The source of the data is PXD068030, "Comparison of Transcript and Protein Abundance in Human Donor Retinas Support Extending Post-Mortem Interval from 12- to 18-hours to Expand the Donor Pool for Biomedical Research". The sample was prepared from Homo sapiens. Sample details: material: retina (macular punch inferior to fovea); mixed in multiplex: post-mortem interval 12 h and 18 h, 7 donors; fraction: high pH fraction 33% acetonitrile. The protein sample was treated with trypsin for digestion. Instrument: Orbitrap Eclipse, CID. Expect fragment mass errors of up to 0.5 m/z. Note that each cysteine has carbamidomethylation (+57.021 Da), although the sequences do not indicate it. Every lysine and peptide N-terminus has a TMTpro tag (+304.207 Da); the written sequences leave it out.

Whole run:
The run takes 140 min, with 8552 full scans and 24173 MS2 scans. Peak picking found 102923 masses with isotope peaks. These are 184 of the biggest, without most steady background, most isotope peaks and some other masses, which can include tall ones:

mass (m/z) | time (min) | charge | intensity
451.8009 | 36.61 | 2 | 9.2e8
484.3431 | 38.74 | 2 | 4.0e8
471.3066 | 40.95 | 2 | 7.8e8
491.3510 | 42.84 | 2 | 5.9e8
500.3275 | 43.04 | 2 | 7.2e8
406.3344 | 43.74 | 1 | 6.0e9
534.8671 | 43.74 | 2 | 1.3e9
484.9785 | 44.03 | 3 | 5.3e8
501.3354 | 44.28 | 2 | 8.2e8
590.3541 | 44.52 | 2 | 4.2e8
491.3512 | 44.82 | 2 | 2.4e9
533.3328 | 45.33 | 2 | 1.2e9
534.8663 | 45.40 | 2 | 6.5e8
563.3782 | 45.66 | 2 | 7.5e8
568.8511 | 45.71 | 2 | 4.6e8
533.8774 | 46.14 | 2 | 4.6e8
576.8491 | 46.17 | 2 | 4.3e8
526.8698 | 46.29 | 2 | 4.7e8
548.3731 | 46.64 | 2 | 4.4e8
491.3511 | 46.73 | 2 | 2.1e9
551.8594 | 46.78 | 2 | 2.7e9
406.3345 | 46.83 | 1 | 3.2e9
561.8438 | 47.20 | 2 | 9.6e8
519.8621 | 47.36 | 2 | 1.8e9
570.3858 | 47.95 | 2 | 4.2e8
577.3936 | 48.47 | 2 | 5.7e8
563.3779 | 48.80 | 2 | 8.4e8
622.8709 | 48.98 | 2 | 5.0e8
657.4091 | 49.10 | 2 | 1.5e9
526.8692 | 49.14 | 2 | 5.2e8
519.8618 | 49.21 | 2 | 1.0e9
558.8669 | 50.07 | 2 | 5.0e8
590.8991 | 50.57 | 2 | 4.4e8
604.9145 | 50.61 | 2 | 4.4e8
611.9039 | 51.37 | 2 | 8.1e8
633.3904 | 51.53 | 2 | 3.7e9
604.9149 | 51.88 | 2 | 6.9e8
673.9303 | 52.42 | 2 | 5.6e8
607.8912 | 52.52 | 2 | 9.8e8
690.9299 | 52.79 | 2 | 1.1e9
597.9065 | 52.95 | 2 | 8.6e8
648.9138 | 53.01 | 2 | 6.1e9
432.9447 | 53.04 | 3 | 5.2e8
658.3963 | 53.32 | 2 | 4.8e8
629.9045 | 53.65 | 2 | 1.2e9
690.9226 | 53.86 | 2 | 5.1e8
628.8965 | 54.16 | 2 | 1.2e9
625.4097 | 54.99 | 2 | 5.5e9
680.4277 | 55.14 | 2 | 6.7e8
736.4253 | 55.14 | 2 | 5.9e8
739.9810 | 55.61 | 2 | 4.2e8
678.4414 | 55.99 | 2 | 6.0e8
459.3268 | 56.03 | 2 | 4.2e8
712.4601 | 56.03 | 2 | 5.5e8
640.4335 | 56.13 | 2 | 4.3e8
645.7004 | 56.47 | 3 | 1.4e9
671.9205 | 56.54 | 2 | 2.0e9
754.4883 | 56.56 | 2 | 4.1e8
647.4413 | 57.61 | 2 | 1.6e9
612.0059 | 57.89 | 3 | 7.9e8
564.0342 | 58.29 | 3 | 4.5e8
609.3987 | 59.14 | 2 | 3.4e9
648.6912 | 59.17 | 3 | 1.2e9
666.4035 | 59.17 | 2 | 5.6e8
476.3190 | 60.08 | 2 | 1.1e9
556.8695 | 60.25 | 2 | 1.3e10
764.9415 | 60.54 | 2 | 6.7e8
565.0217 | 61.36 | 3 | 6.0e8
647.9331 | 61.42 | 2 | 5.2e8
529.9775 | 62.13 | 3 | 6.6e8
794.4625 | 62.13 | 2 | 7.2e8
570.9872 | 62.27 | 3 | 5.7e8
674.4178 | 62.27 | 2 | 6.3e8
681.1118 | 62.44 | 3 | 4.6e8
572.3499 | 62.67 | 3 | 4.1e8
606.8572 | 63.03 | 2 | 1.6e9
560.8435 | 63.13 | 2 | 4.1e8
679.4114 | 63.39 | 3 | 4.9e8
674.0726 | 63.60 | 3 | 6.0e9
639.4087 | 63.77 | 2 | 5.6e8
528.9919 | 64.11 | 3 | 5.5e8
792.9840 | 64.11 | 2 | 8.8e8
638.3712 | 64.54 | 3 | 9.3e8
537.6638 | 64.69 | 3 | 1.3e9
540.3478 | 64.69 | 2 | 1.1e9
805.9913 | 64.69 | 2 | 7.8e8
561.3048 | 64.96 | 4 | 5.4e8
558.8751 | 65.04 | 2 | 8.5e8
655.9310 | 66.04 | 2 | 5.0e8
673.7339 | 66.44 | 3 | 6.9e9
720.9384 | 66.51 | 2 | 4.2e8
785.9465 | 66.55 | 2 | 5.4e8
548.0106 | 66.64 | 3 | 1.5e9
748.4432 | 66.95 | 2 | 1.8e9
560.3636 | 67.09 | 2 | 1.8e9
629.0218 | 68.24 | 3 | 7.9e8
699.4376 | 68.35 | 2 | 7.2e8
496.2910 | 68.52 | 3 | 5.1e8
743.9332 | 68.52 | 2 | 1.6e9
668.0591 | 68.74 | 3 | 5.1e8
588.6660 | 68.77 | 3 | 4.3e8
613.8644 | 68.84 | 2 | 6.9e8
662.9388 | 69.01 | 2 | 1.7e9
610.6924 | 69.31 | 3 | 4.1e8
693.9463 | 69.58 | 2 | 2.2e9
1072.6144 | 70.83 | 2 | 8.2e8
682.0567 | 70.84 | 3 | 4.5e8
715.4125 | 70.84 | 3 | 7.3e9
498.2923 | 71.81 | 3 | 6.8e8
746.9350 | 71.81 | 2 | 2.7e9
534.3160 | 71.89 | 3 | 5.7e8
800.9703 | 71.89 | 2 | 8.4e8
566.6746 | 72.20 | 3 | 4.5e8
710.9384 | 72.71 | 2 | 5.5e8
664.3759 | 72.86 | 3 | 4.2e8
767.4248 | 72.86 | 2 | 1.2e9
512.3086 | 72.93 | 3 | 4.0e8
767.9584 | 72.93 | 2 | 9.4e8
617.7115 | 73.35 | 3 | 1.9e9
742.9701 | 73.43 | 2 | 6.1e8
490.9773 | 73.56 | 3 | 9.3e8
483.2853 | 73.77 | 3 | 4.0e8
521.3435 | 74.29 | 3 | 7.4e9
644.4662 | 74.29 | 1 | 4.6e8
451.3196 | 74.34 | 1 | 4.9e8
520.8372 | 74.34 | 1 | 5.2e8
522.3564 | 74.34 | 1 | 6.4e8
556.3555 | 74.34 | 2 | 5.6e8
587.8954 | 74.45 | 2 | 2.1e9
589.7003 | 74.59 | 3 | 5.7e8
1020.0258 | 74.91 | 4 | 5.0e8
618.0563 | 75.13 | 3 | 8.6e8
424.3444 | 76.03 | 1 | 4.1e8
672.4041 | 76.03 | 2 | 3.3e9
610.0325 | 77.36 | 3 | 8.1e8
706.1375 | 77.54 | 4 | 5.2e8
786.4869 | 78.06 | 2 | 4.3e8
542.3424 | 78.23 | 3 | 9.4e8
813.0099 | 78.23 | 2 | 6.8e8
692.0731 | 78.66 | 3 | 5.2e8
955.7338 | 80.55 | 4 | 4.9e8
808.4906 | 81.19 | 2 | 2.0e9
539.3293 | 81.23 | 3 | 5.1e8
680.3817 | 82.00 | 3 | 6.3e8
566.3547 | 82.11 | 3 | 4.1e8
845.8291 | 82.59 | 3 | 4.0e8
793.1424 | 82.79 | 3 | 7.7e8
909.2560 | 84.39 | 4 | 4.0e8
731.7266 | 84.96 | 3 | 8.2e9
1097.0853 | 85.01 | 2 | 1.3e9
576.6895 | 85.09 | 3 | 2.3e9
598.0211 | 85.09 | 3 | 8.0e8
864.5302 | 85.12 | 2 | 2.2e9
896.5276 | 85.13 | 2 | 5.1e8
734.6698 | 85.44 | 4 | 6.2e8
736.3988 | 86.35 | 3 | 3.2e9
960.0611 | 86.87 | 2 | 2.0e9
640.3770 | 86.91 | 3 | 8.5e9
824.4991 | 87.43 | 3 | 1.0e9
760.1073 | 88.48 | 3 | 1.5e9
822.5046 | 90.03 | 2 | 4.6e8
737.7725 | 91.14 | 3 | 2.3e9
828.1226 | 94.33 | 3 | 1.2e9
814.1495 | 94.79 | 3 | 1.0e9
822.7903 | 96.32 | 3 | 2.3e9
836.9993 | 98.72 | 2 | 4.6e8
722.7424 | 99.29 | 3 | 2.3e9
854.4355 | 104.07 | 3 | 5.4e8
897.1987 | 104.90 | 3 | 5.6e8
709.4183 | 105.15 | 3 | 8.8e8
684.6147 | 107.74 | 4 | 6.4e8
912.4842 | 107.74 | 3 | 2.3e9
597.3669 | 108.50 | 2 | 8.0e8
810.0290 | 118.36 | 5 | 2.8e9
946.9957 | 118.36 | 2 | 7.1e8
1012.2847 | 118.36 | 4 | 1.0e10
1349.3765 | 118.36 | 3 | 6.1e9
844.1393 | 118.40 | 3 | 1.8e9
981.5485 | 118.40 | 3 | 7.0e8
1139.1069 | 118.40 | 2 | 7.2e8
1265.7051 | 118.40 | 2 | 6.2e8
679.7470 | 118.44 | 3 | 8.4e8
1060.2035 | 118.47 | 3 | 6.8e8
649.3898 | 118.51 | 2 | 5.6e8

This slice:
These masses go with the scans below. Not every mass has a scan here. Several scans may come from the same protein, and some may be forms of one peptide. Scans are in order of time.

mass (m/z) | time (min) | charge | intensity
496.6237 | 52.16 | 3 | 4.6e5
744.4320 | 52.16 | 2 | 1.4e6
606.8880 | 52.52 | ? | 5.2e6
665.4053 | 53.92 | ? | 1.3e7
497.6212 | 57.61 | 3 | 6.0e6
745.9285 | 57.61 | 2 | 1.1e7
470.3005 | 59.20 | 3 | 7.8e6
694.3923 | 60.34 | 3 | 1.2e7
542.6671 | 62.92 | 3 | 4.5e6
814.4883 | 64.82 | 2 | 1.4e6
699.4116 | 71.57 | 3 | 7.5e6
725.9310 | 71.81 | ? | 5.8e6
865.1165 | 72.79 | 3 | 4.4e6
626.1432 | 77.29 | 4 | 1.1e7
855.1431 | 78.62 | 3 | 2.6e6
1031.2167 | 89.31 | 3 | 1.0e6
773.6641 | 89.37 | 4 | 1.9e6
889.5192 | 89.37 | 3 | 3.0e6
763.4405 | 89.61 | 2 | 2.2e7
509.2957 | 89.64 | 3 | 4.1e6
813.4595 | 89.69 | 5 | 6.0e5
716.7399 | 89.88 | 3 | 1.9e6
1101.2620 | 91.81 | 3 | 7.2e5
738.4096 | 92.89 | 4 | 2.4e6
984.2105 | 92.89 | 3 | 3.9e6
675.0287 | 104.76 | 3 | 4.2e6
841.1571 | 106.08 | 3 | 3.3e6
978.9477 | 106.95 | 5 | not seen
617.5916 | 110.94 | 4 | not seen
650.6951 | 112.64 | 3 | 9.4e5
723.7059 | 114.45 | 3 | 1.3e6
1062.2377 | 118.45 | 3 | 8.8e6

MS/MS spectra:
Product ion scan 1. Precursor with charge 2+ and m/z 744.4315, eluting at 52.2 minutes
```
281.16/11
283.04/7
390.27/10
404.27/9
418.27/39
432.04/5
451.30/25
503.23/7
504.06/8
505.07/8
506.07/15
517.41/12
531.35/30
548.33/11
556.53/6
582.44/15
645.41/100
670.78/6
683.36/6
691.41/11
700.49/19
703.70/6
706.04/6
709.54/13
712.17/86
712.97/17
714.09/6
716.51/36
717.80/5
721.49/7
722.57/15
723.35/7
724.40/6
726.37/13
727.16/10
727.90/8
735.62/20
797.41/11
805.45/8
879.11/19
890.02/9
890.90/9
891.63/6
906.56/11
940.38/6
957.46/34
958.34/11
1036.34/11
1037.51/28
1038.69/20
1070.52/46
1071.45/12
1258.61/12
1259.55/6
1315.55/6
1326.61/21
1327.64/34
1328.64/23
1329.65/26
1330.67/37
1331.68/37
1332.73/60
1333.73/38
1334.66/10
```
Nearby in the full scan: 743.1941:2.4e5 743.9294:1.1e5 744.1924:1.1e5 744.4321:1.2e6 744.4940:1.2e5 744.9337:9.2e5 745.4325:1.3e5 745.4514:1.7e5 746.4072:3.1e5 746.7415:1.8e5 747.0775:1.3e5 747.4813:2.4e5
Peak identities: 451.30: y(1) +K, 582.44: y(2) +M, 683.36: y(3) +T, 797.41: y(4) +N, 957.46: y(5) +C, 1070.52: y(6) +I, 418.27: b(1) +L, 531.35: b(2) +I, 691.41: b(3) +C, 805.45: b(4) +N, 906.56: b(5) +T, 1037.51: b(6) +M, 940.38: y(5)-NH3, 390.27: a(1), 503.23: a(2), 735.62: precursor-H2O++, 958.34: y(5) iso1, 1038.69: b(6) iso1, 1071.45: y(6) iso1
Candidate sequences:
  LICNTMK 99%

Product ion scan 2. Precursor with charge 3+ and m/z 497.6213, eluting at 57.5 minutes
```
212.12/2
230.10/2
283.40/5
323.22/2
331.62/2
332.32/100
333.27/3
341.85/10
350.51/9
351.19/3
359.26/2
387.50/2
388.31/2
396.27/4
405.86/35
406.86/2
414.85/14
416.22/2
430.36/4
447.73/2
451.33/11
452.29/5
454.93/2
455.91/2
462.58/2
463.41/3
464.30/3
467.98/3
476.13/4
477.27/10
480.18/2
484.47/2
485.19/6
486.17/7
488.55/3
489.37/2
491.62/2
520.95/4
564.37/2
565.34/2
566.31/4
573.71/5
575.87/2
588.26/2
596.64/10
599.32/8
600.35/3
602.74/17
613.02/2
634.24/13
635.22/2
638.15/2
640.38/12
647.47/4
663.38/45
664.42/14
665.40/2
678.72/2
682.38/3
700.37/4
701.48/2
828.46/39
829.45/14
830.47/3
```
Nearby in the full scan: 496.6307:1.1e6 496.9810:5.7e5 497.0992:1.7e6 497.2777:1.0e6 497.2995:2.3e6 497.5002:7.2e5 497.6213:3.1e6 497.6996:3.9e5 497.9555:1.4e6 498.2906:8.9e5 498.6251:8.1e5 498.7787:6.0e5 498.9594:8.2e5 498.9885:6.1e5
Peak identities: 451.33: y(1) +K, 566.31: y(2) +D, 663.38: y(3) +P, 332.32: y(3)++, 396.27: y(4)++ +Q, 599.32: b(2) +FF, 700.37: b(3) +T, 828.46: b(4) +Q, 414.85: b(4)++, 682.38: b(3)-H2O, 405.86: b(4)-H2O++, 600.35: b(2) iso1, 664.42: y(3) iso1, 701.48: b(3) iso1, 829.45: b(4) iso1
Candidate sequences:
  FFTQPDK 98%

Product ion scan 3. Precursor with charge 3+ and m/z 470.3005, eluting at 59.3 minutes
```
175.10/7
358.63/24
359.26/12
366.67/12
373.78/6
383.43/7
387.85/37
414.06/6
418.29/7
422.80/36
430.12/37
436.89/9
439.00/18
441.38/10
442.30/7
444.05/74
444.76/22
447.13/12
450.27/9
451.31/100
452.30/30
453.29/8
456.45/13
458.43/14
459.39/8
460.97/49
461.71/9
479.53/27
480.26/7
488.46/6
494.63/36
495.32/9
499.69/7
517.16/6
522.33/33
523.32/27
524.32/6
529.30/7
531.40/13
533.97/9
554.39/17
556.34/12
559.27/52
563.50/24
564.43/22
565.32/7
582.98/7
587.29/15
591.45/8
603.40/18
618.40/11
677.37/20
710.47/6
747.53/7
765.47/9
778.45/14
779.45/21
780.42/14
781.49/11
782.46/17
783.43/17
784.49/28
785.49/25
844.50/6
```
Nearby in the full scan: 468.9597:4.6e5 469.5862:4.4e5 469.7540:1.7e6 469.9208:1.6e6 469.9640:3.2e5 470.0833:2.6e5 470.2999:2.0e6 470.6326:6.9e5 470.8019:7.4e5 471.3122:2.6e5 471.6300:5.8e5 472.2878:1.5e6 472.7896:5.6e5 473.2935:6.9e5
Peak identities: 451.31: y(1) +K, 366.67: y(4)++ +PAL, 677.37: b(3) +VCI, 387.85: b(4)++ +P, 618.40: y(3)-NH3, 452.30: y(1) iso1
Candidate sequences:
  VCIPALK 75%

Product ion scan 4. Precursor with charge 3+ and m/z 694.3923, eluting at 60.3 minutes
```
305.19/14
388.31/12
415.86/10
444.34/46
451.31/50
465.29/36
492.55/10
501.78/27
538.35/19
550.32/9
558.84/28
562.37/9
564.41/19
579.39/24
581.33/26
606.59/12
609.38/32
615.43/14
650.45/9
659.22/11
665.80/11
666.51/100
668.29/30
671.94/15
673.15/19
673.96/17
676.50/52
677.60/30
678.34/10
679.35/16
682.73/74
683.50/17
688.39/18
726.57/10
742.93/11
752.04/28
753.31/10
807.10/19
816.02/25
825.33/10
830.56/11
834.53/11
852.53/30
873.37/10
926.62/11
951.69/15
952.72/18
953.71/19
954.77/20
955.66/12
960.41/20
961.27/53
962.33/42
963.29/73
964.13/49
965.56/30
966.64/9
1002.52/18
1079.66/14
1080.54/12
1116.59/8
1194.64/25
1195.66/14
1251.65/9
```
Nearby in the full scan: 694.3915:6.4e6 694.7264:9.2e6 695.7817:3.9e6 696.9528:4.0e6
Peak identities: 451.31: y(1) +K, 579.39: y(2) +Q, 830.56: y(4) +HN, 415.86: y(4)++, 444.34: y(5)++ +G, 1002.52: y(6) +N(+0.98), 501.78: y(6)++, 1116.59: y(7) +N, 558.84: y(7)++, 615.43: y(8)++ +I, 666.51: b(3) +TLF, 852.53: b(5) +SV, 965.56: b(6) +I, 1079.66: b(7) +N, 1194.64: b(8) +N(+0.98), 1251.65: b(9) +G, 752.04: b(11)++ +HN, 816.02: b(12)++ +Q, 562.37: y(2)-NH3, 834.53: b(5)-H2O, 742.93: b(11)-H2O++, 807.10: b(12)-H2O++, 688.39: precursor-H2O+++, 966.64: b(6) iso1, 1195.66: b(8) iso1
Candidate sequences:
  TLFSVINN(+0.98)GHNQK 98%

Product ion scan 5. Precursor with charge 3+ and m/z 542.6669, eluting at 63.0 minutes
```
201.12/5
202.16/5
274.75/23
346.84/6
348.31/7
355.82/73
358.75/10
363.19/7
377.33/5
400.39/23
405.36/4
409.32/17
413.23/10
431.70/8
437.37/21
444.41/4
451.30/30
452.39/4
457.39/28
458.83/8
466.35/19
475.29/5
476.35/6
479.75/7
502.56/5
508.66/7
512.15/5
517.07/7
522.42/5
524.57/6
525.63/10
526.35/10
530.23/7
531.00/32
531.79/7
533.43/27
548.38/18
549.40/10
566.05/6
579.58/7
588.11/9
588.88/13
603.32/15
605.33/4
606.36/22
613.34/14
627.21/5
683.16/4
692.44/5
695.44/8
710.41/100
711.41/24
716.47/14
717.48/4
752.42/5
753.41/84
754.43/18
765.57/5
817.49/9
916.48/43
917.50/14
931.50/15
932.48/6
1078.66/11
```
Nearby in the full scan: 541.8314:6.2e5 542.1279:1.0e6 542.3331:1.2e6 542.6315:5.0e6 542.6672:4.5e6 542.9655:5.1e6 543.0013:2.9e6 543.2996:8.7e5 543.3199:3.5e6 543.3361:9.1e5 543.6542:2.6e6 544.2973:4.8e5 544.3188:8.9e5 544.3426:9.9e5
Peak identities: 451.30: y(1) +K, 548.38: y(2) +P, 274.75: y(2)++, 695.44: y(3) +F, 348.31: y(3)++, 405.36: y(4)++ +N, 475.29: b(2) +VA, 716.47: b(4) +QL, 358.75: b(4)++, 817.49: b(5) +T, 409.32: b(5)++, 931.50: b(6) +N, 466.35: b(6)++, 1078.66: b(7) +F, 400.39: b(5)-H2O++, 531.00: b(7)-H2O++, 457.39: b(6)-H2O++ or b(2)-H2O, 452.39: y(1) iso1, 717.48: b(4) iso1, 932.48: b(6) iso1
Candidate sequences:
  VAQLTNFPK 99%

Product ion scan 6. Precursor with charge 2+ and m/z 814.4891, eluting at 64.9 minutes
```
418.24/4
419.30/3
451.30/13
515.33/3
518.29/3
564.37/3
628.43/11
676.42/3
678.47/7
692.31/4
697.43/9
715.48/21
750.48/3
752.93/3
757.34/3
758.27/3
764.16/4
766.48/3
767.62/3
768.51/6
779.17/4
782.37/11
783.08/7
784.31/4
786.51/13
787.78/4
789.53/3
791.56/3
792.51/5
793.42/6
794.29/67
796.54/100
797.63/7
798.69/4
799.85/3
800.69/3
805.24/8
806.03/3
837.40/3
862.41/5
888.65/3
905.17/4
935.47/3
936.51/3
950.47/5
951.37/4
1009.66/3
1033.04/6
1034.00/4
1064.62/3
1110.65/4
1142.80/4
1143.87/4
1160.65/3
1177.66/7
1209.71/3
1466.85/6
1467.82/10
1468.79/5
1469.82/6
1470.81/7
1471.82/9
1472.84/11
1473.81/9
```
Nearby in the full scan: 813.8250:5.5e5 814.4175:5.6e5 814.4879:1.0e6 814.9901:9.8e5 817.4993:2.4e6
Peak identities: 451.30: y(1) +K, 564.37: y(2) +L, 678.47: y(3) +N, 791.56: y(4) +I, 1009.66: y(6) +SM, 1110.65: y(7) +T, 1209.71: y(8) +V, 518.29: b(2) +NV, 837.40: b(5) +TSM, 950.47: b(6) +I, 1064.62: b(7) +N, 1177.66: b(8) +L, 1160.65: b(8)-NH3
Candidate sequences:
  NVTSMINLK 90%

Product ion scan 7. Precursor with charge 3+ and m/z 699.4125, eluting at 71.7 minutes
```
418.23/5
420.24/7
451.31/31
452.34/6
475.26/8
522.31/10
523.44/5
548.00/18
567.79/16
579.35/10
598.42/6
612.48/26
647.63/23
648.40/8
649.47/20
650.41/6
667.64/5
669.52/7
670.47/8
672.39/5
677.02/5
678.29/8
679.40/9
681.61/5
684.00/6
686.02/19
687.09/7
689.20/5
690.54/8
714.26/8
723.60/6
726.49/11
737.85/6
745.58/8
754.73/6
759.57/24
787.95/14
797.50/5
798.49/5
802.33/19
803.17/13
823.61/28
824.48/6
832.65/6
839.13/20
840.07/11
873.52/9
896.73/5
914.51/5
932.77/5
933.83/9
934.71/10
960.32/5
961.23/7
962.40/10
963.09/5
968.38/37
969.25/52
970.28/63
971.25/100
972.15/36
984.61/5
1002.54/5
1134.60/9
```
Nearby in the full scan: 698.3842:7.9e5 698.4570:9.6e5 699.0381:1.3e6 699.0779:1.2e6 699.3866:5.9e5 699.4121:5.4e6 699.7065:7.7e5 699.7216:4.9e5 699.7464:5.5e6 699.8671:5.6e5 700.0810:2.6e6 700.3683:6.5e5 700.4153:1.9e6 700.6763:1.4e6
Peak identities: 451.31: y(1) +K, 579.35: y(2) +Q, 726.49: y(3) +F, 873.52: y(4) +F, 1002.54: y(5) +E, 839.13: y(8)++ +KLE, 420.24: b(1) +D, 548.00: b(4)++ +KLE, 612.48: b(5)++ +E, 686.02: b(6)++ +F, 759.57: b(7)++ +F, 823.61: b(8)++ +Q, 452.34: y(1) iso1
Candidate sequences:
  DKLEEFFQK 99%

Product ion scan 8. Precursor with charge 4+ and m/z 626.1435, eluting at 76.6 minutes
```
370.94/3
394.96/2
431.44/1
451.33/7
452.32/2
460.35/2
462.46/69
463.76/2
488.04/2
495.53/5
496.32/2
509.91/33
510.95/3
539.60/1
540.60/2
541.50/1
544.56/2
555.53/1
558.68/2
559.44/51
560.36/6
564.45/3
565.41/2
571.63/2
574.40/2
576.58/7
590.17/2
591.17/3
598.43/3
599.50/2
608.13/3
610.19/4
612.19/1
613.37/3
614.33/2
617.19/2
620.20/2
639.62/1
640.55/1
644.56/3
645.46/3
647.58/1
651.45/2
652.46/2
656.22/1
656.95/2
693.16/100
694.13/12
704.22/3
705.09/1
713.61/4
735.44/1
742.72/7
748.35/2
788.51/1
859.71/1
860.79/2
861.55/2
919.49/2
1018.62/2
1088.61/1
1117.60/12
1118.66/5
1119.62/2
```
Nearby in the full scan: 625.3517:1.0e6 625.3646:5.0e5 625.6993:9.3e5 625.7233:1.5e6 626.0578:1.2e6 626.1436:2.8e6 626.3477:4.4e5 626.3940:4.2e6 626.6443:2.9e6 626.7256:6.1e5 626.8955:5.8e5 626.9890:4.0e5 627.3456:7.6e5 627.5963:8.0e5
Peak identities: 451.33: y(1) +K, 644.56: y(6)++, 693.16: y(7)++ +P, 462.46: y(7)+++, 742.72: y(8)++ +V, 919.49: b(6), 509.91: b(7)++ +V, 1117.60: b(8) +V, 559.44: b(8)++, 452.32: y(1) iso1, 1118.66: b(8) iso1
Candidate sequences:
  GSLLEDVVPPIKPPK 99%

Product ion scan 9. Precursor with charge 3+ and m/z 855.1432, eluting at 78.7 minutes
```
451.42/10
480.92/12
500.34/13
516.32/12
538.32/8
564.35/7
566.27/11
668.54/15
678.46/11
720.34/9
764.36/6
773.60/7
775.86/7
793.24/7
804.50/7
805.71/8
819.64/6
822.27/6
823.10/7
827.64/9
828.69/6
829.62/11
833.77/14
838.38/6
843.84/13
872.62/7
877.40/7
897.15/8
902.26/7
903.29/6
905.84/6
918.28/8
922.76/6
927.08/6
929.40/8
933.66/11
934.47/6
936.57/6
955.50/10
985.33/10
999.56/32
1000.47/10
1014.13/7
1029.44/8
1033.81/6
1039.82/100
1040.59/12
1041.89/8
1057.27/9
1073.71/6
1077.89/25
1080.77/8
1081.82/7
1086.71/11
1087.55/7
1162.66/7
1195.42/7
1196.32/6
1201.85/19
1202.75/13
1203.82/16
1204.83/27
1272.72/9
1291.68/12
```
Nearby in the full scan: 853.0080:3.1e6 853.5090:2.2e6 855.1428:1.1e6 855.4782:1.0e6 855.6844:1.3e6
Peak identities: 451.42: y(1) +K, 564.35: y(2) +L, 678.46: y(3) +N, 999.56: y(6) +PSH, 500.34: y(6)++, 1086.71: y(7) +S, 1272.72: y(8) +W, 843.84: y(12)++, 566.27: b(2) +NF, 764.36: b(4) +PT, 877.40: b(5) +I, 1162.66: b(8) +TAL, 1291.68: b(9) +E, 1057.27: b(16)++, 538.32: a(2), 1087.55: y(7) iso1
Candidate sequences:
  NFPTITALEWSPSHNLK 99%

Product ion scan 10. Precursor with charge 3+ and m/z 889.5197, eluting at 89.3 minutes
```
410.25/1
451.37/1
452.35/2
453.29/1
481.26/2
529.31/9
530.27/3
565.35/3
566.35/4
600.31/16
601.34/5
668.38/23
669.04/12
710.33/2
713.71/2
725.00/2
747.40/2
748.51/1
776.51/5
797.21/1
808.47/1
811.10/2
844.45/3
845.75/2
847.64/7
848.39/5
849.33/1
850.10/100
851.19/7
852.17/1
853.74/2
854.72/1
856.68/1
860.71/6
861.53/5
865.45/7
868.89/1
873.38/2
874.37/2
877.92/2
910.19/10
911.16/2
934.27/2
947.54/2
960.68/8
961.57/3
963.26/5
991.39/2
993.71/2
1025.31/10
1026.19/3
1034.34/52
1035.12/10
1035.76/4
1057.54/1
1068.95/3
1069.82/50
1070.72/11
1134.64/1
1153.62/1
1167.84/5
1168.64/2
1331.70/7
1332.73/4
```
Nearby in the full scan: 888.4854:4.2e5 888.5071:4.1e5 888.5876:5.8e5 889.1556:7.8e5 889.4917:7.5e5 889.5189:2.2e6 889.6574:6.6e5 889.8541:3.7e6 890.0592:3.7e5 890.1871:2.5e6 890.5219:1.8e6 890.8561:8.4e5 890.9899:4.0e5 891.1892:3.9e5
Peak identities: 529.31: y(5), 600.31: y(6) +A, 947.54: y(9) +VTF, 1331.70: y(13), 668.38: b(7)++, 811.10: b(10)++ +PGM, 860.71: b(11)++ +V, 910.19: b(12)++ +V, 960.68: b(13)++ +T, 1034.34: b(14)++ +F, 1069.82: b(15)++ +A, 1167.84: b(17)++ +PV, 1025.31: b(14)-H2O++, 530.27: y(5) iso1, 601.34: y(6) iso1, 1332.73: y(13) iso1
Candidate sequences:
  VETGVLKPGMVVTFAPVNVT 90%

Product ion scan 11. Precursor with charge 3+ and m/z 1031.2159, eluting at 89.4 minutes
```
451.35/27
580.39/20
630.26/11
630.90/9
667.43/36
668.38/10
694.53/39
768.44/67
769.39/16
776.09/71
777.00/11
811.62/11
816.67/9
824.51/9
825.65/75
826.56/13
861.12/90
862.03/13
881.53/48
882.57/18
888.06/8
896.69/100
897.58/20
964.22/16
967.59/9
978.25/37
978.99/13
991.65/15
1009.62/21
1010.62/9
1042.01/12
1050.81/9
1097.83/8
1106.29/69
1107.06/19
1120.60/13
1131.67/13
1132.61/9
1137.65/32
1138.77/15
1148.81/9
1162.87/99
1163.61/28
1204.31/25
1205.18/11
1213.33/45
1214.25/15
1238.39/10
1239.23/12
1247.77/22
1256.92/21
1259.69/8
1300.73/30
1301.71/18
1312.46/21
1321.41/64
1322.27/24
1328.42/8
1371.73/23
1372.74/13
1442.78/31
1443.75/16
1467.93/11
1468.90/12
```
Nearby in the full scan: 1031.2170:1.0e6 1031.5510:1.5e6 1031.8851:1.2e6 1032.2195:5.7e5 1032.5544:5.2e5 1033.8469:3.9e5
Peak identities: 451.35: y(1) +K, 580.39: y(2) +E, 667.43: y(3) +S, 768.44: y(4) +T, 1009.62: y(6) +QL, 1137.65: y(7) +Q, 1300.73: y(8) +Y, 1371.73: y(9) +A, 1442.78: y(10) +A, 824.51: b(4), 1131.67: b(7) +GHL, 1259.69: b(8) +Q, 630.26: b(8)++, 694.53: b(9)++ +Q, 776.09: b(10)++ +Y, 825.65: b(11)++ +V, 861.12: b(12)++ +A, 896.69: b(13)++ +A, 978.25: b(14)++ +Y, 1042.01: b(15)++ +Q, 1162.87: b(17)++ +QL, 1213.33: b(18)++ +T, 1256.92: b(19)++ +S, 1321.41: b(20)++ +E, 1120.60: y(7)-NH3, 816.67: b(11)-H2O++, 1204.31: b(18)-H2O++, 1247.77: b(19)-H2O++, 881.53: y(5) or b(5), 1106.29: y(16)++ or b(16)++, 668.38: y(3) iso1, 769.39: y(4) iso1, 1010.62: y(6) iso1, 1132.61: b(7) iso1, 1138.77: y(7) iso1, 1301.71: y(8) iso1, 1372.74: y(9) iso1, 1443.75: y(10) iso1
Candidate sequences:
  DQYLGHLQQYVAAYQQLTSEK 99%

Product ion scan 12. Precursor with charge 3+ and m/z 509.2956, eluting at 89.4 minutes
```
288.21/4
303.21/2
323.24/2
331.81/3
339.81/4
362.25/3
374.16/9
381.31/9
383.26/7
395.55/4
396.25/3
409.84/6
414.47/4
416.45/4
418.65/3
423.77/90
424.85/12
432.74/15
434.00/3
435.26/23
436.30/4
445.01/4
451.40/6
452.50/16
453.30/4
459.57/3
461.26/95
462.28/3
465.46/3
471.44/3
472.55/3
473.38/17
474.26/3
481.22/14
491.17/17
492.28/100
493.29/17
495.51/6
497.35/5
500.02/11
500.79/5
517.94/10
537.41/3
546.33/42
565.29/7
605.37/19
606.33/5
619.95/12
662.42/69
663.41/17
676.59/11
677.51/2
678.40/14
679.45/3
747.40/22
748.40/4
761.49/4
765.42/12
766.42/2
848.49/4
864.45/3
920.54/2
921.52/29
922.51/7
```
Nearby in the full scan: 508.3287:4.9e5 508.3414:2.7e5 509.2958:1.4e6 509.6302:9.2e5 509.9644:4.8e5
Peak identities: 288.21: y(2) +LR, 435.26: y(3) +F, 492.28: y(4) +G, 605.37: y(5) +L, 303.21: y(5)++, 662.42: y(6) +G, 331.81: y(6)++, 761.49: y(7) +V, 381.31: y(7)++, 848.49: y(8) +S, 481.22: y(9)++ +L, 565.29: b(2) +EM, 678.40: b(3) +L, 765.42: b(4) +S, 864.45: b(5) +V, 432.74: b(5)++, 921.52: b(6) +G, 461.26: b(6)++, 517.94: b(7)++ +L, 546.33: b(8)++ +G, 619.95: b(9)++ +F, 676.59: b(10)++ +L, 747.40: b(4)-H2O, 423.77: b(5)-H2O++, 452.50: b(6)-H2O++, 436.30: y(3) iso1, 493.29: y(4) iso1, 606.33: y(5) iso1, 663.41: y(6) iso1, 679.45: b(3) iso1, 748.40: b(4)-H2O iso1, 766.42: b(4) iso1, 922.51: b(6) iso1
Candidate sequences:
  EMLSVGLGFLR 99%

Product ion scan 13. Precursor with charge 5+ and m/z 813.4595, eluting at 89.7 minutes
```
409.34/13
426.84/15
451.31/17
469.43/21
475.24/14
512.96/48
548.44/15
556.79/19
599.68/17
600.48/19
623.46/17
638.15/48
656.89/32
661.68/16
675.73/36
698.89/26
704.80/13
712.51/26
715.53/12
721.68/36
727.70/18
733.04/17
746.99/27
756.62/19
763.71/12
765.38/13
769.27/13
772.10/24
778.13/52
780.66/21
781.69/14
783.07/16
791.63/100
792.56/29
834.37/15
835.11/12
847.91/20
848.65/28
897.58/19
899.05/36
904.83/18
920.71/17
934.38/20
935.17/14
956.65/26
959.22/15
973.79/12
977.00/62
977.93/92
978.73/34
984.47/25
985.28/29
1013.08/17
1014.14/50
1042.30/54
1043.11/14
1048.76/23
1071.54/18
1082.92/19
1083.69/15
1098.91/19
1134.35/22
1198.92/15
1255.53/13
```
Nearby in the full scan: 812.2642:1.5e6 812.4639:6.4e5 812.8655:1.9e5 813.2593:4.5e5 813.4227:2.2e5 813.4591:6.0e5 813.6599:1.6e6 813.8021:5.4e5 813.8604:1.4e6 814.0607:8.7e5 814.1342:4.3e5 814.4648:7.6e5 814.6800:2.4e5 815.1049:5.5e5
Peak identities: 409.34: y(4)++, 791.63: y(11)++, 656.89: y(14)+++ +CIL, 1042.30: y(15)++ +D, 1098.91: y(16)++ +L, 733.04: y(16)+++, 1134.35: y(17)++ +A, 1198.92: y(18)++ +E, 1255.53: y(19)++ +L, 1014.14: y(25)+++, 1071.54: y(27)+++ +GN(+0.98), 426.84: b(2)++ +KD, 512.96: b(4)++ +GN(+0.98), 548.44: b(5)++ +A, 721.68: b(9)++, 778.13: b(10)++ +L, 899.05: b(12)++ +LE, 1048.76: b(15)++ +ALD
Candidate sequences:
  KDGN(+0.98)ASGTTLLEALDCILPPTRPTDKPLR 95%

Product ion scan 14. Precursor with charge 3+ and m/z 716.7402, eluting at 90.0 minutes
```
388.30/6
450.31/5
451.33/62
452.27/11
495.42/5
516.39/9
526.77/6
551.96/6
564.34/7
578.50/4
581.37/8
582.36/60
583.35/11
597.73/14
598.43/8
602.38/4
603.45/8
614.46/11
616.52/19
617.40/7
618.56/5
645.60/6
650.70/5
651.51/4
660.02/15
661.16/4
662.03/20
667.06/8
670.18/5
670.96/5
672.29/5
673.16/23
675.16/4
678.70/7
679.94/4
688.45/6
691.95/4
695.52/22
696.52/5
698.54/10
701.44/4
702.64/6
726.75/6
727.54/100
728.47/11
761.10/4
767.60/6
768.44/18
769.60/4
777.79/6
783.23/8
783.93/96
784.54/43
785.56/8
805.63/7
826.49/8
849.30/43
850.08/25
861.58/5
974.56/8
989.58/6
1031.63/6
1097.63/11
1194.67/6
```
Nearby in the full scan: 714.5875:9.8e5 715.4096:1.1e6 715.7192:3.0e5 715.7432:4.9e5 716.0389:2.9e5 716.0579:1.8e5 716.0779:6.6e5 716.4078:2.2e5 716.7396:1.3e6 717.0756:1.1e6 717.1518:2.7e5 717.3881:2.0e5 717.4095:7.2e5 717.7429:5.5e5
Peak identities: 451.33: y(1) +K, 582.36: y(2) +M, 695.52: y(3) +L, 826.49: y(4) +M, 701.44: y(9)++, 861.58: b(5), 974.56: b(6) +I, 1031.63: b(7) +G, 516.39: b(7)++, 1194.67: b(8) +Y, 597.73: b(8)++, 662.03: b(9)++ +Q, 727.54: b(10)++ +M, 783.93: b(11)++ +L, 849.30: b(12)++ +M, 564.34: y(2)-H2O, 452.27: y(1) iso1, 583.35: y(2) iso1, 696.52: y(3) iso1
Candidate sequences:
  LTVENIGYQMLMK 99%

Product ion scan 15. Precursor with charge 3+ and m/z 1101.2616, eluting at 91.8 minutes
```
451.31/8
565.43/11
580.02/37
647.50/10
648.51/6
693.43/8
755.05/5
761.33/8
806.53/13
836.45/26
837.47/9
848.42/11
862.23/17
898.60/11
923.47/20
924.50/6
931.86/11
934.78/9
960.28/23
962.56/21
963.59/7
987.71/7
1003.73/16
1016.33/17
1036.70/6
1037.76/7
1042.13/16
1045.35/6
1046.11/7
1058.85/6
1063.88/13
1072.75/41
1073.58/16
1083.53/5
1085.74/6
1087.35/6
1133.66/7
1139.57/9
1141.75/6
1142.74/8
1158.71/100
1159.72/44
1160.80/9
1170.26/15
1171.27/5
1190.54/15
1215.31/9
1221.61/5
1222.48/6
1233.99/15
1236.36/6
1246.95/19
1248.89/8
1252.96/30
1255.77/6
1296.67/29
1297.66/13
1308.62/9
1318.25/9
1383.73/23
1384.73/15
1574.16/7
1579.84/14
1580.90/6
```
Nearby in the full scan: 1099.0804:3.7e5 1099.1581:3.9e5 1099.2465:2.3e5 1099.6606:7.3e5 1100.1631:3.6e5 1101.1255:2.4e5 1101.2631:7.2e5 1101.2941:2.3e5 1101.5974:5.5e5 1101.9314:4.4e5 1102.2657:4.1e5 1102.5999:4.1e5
Peak identities: 451.31: y(1) +K, 565.43: y(2) +N, 693.43: y(3) +Q, 806.53: y(4) +L, 962.56: y(6) +GV, 1158.71: y(8) +PV, 580.02: y(8)++, 862.23: y(13)++, 960.28: y(15)++ +PV, 1003.73: y(16)++ +S, 1233.99: y(20)++, 836.45: b(6), 923.47: b(7) +S, 1133.66: b(9) +PL, 1296.67: b(10) +Y, 1383.73: b(11) +S, 1579.84: b(13) +PV, 987.71: b(16)++ +SFC, 1016.33: b(17)++ +G, 1072.75: b(18)++ +I, 1248.89: b(22)++, 898.60: b(15)-H2O++, 837.47: b(6) iso1, 924.50: b(7) iso1, 963.59: y(6) iso1, 1159.72: y(8) iso1, 1297.66: b(10) iso1, 1384.73: b(11) iso1, 1580.90: b(13) iso1
Candidate sequences:
  NSSSGVSPLYSPVSFCGIPVGVLQNK 99%

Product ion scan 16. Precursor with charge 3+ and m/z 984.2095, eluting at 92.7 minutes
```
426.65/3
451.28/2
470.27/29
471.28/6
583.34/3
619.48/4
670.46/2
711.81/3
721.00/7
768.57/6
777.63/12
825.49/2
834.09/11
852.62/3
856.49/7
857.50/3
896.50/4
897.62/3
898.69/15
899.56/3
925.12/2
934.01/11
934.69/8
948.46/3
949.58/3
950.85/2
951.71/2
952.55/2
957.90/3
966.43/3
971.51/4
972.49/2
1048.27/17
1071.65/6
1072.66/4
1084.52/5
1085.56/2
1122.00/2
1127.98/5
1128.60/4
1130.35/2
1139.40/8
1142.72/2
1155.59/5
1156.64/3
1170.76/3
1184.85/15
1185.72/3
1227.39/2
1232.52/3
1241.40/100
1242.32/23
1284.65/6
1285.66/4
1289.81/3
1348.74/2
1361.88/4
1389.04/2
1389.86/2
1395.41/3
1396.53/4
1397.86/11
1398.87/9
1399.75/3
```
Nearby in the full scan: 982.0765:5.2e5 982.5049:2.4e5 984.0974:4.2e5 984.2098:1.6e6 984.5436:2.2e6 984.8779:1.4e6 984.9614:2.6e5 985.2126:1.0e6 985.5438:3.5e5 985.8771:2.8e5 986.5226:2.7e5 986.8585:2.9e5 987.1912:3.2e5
Compared with scan 13, this peptide measures about 1112.65 Da lighter. Recurring here: that scan's b(10)++, b(12)++ and b(15)++.
Peak identities: 470.27: y(4), 583.34: y(5) +L, 856.49: y(7) +CI, 971.51: y(8) +D, 1084.52: y(9) +L, 1155.59: y(10) +A, 1284.65: y(11) +E, 1397.86: y(12) +L, 852.62: b(2) +KD, 777.63: b(10)++, 834.09: b(11)++ +L, 898.69: b(12)++ +E, 934.01: b(13)++ +A, 1048.27: b(15)++ +LD, 1184.85: b(17)++ +CI, 1241.40: b(18)++ +L, 1289.81: b(19)++ +P, 471.28: y(4) iso1, 857.50: y(7) iso1, 972.49: y(8) iso1, 1085.56: y(9) iso1, 1156.64: y(10) iso1, 1285.66: y(11) iso1, 1398.87: y(12) iso1
Candidate sequences:
  KDGNASGTTLLEALDCILPPTR 99%

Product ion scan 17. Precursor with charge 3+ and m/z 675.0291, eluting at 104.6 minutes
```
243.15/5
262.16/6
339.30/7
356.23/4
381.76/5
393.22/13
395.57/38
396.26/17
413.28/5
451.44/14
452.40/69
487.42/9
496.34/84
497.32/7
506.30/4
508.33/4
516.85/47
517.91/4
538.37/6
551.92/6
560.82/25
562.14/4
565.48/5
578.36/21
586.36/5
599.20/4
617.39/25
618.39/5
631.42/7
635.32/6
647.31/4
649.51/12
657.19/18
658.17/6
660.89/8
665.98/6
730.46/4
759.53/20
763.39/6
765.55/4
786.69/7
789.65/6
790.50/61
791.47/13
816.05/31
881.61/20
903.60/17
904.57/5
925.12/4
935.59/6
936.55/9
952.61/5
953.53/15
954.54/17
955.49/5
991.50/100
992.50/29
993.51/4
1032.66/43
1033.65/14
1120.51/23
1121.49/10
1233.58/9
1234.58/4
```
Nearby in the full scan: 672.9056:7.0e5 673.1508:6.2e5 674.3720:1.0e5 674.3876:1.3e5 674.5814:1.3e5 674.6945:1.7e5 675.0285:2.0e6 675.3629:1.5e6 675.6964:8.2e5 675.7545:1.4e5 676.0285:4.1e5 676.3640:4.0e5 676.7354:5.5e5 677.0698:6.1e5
Peak identities: 262.16: y(2) +SR, 393.22: y(3) +M, 506.30: y(4) +L, 635.32: y(5) +E, 763.39: y(6) +Q, 991.50: y(8) +PM, 496.34: y(8)++, 1120.51: y(9) +E, 560.82: y(9)++, 1233.58: y(10) +L, 578.36: b(2) +LC, 790.50: b(4) +VI, 903.60: b(5) +L, 452.40: b(5)++, 1032.66: b(6) +E, 516.85: b(6)++, 565.48: b(7)++ +P, 759.53: b(10)++ +MQE, 816.05: b(11)++ +L, 881.61: b(12)++ +M, 925.12: b(13)++ +S, 487.42: y(8)-H2O++, 551.92: y(9)-H2O++, 649.51: a(3), 617.39: y(10)++ or y(5)-H2O, 791.47: b(4) iso1, 904.57: b(5) iso1, 992.50: y(8) iso1, 1033.65: b(6) iso1, 1121.49: y(9) iso1, 1234.58: y(10) iso1
Candidate sequences:
  LCVILEPMQELMSR 99%

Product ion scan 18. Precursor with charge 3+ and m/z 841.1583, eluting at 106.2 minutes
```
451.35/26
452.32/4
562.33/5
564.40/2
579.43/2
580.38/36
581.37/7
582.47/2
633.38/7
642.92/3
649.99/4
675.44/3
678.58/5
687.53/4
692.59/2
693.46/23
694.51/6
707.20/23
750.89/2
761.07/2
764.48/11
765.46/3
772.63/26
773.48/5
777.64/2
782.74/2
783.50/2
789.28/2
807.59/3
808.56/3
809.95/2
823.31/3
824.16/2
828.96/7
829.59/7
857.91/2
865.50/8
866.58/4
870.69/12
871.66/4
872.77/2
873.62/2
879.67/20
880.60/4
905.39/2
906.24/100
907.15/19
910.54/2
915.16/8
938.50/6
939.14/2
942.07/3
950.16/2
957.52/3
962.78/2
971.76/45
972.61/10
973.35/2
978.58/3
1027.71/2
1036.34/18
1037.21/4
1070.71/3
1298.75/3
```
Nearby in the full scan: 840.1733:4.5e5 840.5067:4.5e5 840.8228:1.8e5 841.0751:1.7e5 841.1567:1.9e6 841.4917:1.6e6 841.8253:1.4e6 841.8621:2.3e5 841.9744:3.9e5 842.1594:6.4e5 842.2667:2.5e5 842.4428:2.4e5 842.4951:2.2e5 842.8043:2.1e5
Peak identities: 451.35: y(1) +K, 580.38: y(2) +E, 693.46: y(3) +L, 764.48: y(4) +A, 865.50: y(5) +T, 978.58: y(6) +L, 633.38: b(3) +SQL, 829.59: b(5) +PV, 957.52: b(6) +Q, 1070.71: b(7) +L, 1298.75: b(9) +DL, 649.99: b(9)++, 678.58: b(10)++ +G, 707.20: b(11)++ +G, 772.63: b(12)++ +M, 828.96: b(13)++ +L, 879.67: b(14)++ +T, 915.16: b(15)++ +A, 971.76: b(16)++ +L, 1036.34: b(17)++ +E, 562.33: y(2)-H2O, 675.44: y(3)-H2O, 870.69: b(14)-H2O++, 906.24: b(15)-H2O++, 452.32: y(1) iso1, 581.37: y(2) iso1, 694.51: y(3) iso1, 765.46: y(4) iso1, 866.58: y(5) iso1
Candidate sequences:
  SQLPVQLDLGGMLTALEK 99%

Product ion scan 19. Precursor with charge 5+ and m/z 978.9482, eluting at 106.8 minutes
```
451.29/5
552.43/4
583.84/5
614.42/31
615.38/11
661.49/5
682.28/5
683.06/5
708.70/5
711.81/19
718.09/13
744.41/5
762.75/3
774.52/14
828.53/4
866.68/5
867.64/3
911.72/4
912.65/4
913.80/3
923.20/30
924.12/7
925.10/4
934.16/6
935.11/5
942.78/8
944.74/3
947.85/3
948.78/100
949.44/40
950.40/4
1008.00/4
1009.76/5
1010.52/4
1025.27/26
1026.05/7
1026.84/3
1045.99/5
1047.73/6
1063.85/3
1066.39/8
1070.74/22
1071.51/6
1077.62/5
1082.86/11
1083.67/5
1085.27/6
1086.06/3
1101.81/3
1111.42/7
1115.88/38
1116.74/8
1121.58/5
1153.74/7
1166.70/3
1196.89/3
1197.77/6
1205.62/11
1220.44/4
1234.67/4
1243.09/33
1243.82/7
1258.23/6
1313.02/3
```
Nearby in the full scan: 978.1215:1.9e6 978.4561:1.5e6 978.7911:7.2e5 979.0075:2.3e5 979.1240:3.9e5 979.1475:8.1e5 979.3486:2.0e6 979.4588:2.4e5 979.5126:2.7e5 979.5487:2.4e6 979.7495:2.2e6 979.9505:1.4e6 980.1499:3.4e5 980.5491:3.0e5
Peak identities: 451.29: y(1) +K, 614.42: y(2) +Y, 828.53: y(4) +DV, 1166.70: y(7) +PLQ, 1121.58: b(9), 1234.67: b(10) +L, 718.09: b(12)++ +EA, 774.52: b(13)++ +L, 1025.27: b(17)++, 1082.86: b(25)+++, 615.38: y(2) iso1
Candidate sequences:
  DGNASGTTLLEALDCILPPTRPTDKPLRLPLQDVYK 90%

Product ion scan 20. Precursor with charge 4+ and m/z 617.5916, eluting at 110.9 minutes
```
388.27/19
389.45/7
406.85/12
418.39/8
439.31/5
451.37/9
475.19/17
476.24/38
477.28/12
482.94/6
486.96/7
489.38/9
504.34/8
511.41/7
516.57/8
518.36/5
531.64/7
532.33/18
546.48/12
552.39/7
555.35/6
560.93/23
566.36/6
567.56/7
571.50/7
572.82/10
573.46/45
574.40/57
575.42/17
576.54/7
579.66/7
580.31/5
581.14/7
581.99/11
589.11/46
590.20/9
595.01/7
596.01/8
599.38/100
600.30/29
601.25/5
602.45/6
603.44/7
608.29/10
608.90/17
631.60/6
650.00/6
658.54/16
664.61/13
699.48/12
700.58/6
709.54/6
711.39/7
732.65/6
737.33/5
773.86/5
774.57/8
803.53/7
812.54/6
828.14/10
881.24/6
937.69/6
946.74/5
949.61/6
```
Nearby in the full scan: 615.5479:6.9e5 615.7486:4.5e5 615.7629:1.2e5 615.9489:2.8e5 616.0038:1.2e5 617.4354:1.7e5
Peak identities: 476.24: y(4), 803.53: y(7) +DLV, 828.14: y(15)++, 418.39: b(1) +L, 489.38: b(2) +A, 699.48: b(4) +PI, 812.54: b(5) +L, 477.28: y(4) iso1, 700.58: b(4) iso1
Candidate sequences:
  LAPILCDGTATFVDLVPGFR via the M+1 peak 85%

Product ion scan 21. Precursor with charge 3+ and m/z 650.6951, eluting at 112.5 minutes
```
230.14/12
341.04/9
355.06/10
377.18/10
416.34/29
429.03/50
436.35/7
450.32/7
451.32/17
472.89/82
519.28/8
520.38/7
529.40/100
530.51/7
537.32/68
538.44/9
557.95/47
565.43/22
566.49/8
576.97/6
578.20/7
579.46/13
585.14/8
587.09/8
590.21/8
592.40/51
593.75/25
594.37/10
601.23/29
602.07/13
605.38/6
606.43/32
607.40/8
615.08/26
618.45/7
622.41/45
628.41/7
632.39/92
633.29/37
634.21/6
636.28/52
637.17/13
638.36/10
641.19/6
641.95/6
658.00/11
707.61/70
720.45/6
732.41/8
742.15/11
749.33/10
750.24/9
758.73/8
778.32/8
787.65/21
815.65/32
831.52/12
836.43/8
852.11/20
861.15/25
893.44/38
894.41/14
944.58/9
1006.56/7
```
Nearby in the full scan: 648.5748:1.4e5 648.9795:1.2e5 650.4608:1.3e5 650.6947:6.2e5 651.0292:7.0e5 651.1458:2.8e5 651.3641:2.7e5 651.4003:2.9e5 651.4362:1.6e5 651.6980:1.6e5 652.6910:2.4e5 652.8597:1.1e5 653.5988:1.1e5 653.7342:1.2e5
Peak identities: 230.14: y(2) +PN, 377.18: y(3) +F, 537.32: y(4) +C, 636.28: y(5) +V, 749.33: y(6) +L, 836.43: y(7) +S, 893.44: y(8) +G, 1006.56: y(9) +L, 732.41: b(4), 831.52: b(5) +V, 944.58: b(6) +L, 529.40: b(7)++ +L, 557.95: b(8)++ +G, 658.00: b(10)++ +SL, 707.61: b(11)++ +V, 787.65: b(12)++ +C, 861.15: b(13)++ +F, 519.28: y(4)-H2O, 592.40: b(9)-H2O++, 852.11: b(13)-H2O++, 538.44: y(4) iso1, 637.17: y(5) iso1, 894.41: y(8) iso1
Candidate sequences:
  VEAQVLLGSLVCFPN 90%

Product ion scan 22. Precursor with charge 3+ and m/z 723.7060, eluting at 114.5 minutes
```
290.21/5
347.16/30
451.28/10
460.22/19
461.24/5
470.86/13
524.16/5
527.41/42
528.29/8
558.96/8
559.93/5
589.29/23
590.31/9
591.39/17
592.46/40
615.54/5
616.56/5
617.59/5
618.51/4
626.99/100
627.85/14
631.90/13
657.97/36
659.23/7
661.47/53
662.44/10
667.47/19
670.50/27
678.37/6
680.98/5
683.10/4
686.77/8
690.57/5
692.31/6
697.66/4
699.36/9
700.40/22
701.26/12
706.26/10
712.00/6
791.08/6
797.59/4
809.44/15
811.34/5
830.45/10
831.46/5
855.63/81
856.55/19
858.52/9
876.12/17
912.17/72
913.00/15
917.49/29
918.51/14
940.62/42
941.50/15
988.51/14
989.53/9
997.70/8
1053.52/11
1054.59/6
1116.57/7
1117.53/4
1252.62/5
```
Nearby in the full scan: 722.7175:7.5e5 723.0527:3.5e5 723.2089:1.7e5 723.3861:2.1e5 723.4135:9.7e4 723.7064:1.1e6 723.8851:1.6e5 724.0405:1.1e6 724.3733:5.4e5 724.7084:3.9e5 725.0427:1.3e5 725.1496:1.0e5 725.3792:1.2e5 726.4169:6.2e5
Peak identities: 290.21: y(2) +DR, 347.16: y(3) +G, 460.22: y(4) +I, 589.29: y(5) +E, 830.45: y(7) +LQ, 917.49: y(8) +S, 988.51: y(9) +A, 1116.57: y(10) +Q, 558.96: y(10)++, 615.54: y(11)++ +L, 680.98: y(12)++ +M, 678.37: b(3) +ELM, 809.44: b(4) +M, 470.86: b(5)++ +M, 1053.52: b(6) +L, 527.41: b(6)++, 591.39: b(7)++ +Q, 1252.62: b(8) +A, 626.99: b(8)++, 670.50: b(9)++ +S, 791.08: b(11)++ +LQ, 855.63: b(12)++ +E, 912.17: b(13)++ +I, 940.62: b(14)++ +G, 699.36: y(6)-H2O, 700.40: y(6)-NH3, 661.47: b(9)-H2O++, 461.24: y(4) iso1, 590.31: y(5) iso1, 701.26: y(6)-NH3 iso1, 831.46: y(7) iso1, 918.51: y(8) iso1, 989.53: y(9) iso1, 1054.59: b(6) iso1, 1117.53: y(10) iso1
Candidate sequences:
  ELMMMLQASLQEIGDR 99%

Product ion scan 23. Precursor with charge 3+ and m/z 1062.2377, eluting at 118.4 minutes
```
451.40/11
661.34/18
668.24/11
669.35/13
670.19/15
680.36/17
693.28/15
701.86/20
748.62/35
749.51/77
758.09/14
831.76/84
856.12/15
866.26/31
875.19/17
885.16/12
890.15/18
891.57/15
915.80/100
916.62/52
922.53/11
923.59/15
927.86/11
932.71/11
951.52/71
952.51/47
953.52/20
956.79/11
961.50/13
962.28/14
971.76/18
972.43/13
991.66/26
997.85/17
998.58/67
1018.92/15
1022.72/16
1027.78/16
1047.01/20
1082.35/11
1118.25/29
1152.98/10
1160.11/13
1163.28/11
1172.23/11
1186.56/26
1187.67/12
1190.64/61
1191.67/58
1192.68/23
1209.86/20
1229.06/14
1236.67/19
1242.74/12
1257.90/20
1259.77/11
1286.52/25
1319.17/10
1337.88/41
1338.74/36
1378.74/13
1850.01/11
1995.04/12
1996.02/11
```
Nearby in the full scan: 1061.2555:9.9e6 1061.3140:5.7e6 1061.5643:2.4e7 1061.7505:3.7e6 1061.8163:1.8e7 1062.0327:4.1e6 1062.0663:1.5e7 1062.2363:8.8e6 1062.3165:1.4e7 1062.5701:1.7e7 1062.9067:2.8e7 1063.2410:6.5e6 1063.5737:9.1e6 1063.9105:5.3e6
Peak identities: 668.24: y(6), 951.52: y(8) +PW, 1022.72: y(9) +A, 1190.64: y(11) +PA, 1337.88: y(12) +F, 669.35: y(12)++, 1319.17: y(24)++, 661.34: b(4), 748.62: b(5) +S, 1186.56: b(9), 758.09: b(12)++ +QSL, 831.76: b(13)++ +F, 875.19: b(14)++ +S, 1995.04: b(16) +VF, 1047.01: b(17)++ +P, 1082.35: b(18)++ +A, 866.26: b(14)-H2O++, 915.80: b(15)-H2O++, 952.51: y(8) iso1, 1187.67: b(9) iso1, 1338.74: y(12) iso1, 1996.02: b(16) iso1
Candidate sequences:
  DGALSPVELQSLFSVFPAAPWGPELPR 90%

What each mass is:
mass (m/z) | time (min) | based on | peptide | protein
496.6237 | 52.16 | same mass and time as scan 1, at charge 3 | LICNTMK | RALGAPA1
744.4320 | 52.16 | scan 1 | LICNTMK | RALGAPA1
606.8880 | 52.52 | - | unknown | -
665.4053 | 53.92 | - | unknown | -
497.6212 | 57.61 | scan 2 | FFTQPDK | PDS5B
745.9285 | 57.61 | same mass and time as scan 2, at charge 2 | FFTQPDK | PDS5B
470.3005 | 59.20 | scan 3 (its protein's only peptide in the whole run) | VCIPALK (uncertain) | BCAP29, if the peptide is right (rests on one peptide)
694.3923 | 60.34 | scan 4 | TLFSVINN(+0.98)GHNQK | PDS5B
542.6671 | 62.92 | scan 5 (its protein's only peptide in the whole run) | VAQLTNFPK | POGZ (rests on one peptide)
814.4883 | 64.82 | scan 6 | NVTSMINLK | SECISBP2
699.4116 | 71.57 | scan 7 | DKLEEFFQK | FMN1
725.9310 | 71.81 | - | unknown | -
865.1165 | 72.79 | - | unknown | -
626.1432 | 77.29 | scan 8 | GSLLEDVVPPIKPPK | CLGN
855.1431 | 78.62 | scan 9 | NFPTITALEWSPSHNLK | WDR11
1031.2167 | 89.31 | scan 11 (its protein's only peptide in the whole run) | DQYLGHLQQYVAAYQQLTSEK | GOLGA2 (rests on one peptide)
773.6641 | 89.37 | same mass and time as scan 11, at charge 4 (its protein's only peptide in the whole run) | DQYLGHLQQYVAAYQQLTSEK | GOLGA2 (rests on one peptide)
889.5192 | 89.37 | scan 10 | VETGVLKPGMVVTFAPVNVT | EEF1A1 (or a close relative)
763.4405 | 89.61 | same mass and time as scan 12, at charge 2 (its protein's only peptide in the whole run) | EMLSVGLGFLR | MTDH (rests on one peptide)
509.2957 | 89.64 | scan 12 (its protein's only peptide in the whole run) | EMLSVGLGFLR | MTDH (rests on one peptide)
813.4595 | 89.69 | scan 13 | KDGN(+0.98)ASGTTLLEALDCILPPTRPTDKPLR | EEF1A1 (or a close relative)
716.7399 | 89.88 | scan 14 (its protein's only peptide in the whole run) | LTVENIGYQMLMK | SUGP1 (rests on one peptide)
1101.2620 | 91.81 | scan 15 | NSSSGVSPLYSPVSFCGIPVGVLQNK | WDR11
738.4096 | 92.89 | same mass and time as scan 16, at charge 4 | KDGNASGTTLLEALDCILPPTR | EEF1A1 (or a close relative)
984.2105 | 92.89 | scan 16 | KDGNASGTTLLEALDCILPPTR | EEF1A1 (or a close relative)
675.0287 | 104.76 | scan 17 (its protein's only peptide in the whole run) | LCVILEPMQELMSR | LDB1 (or a close relative) (rests on one peptide)
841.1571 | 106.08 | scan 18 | SQLPVQLDLGGMLTALEK | SECISBP2
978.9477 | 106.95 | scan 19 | DGNASGTTLLEALDCILPPTRPTDKPLRLPLQDVYK | EEF1A1 (or a close relative)
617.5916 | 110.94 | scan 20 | LAPILCDGTATFVDLVPGFR via the M+1 peak | ZW10
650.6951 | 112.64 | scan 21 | VEAQVLLGSLVCFPN | RALGAPA1
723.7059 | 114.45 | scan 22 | ELMMMLQASLQEIGDR | ZW10
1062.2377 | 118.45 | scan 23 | DGALSPVELQSLFSVFPAAPWGPELPR | RHOT2

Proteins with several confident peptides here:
- Scans 1 and 21: 2 peptides of Ral GTPase-activating protein subunit alpha-1 (RALGAPA1, Q6GYQ0). These scans cover residues 1151-1157 and 1232-1246 of its 2036 residues.
- Scans 2 and 4: 2 peptides of Sister chromatid cohesion protein PDS5 homolog B (PDS5B, Q9NTI5). These scans cover residues 160-172 and 1097-1103 of its 1447 residues.
- Scans 6 and 18: 2 peptides of Selenocysteine insertion sequence-binding protein 2 (SECISBP2, Q96T21). These scans cover residues 318-326 and 444-461 of its 854 residues.
- Scans 9 and 15: 2 peptides of WD repeat-containing protein 11 (WDR11, Q9BZH6). These scans cover residues 396-421 and 609-625 of its 1224 residues.
- Scans 10, 13, 16 and 19: 4 peptides of Elongation factor 1-alpha 1 (EEF1A1, P68104). These scans cover residues 219-255 and 267-286 of its 462 residues. Each could also come from a close relative.
- Scans 20 and 22: 2 peptides of Centromere/kinetochore protein zw10 homolog (ZW10, O43264). These scans cover residues 563-582 and 725-740 of its 779 residues.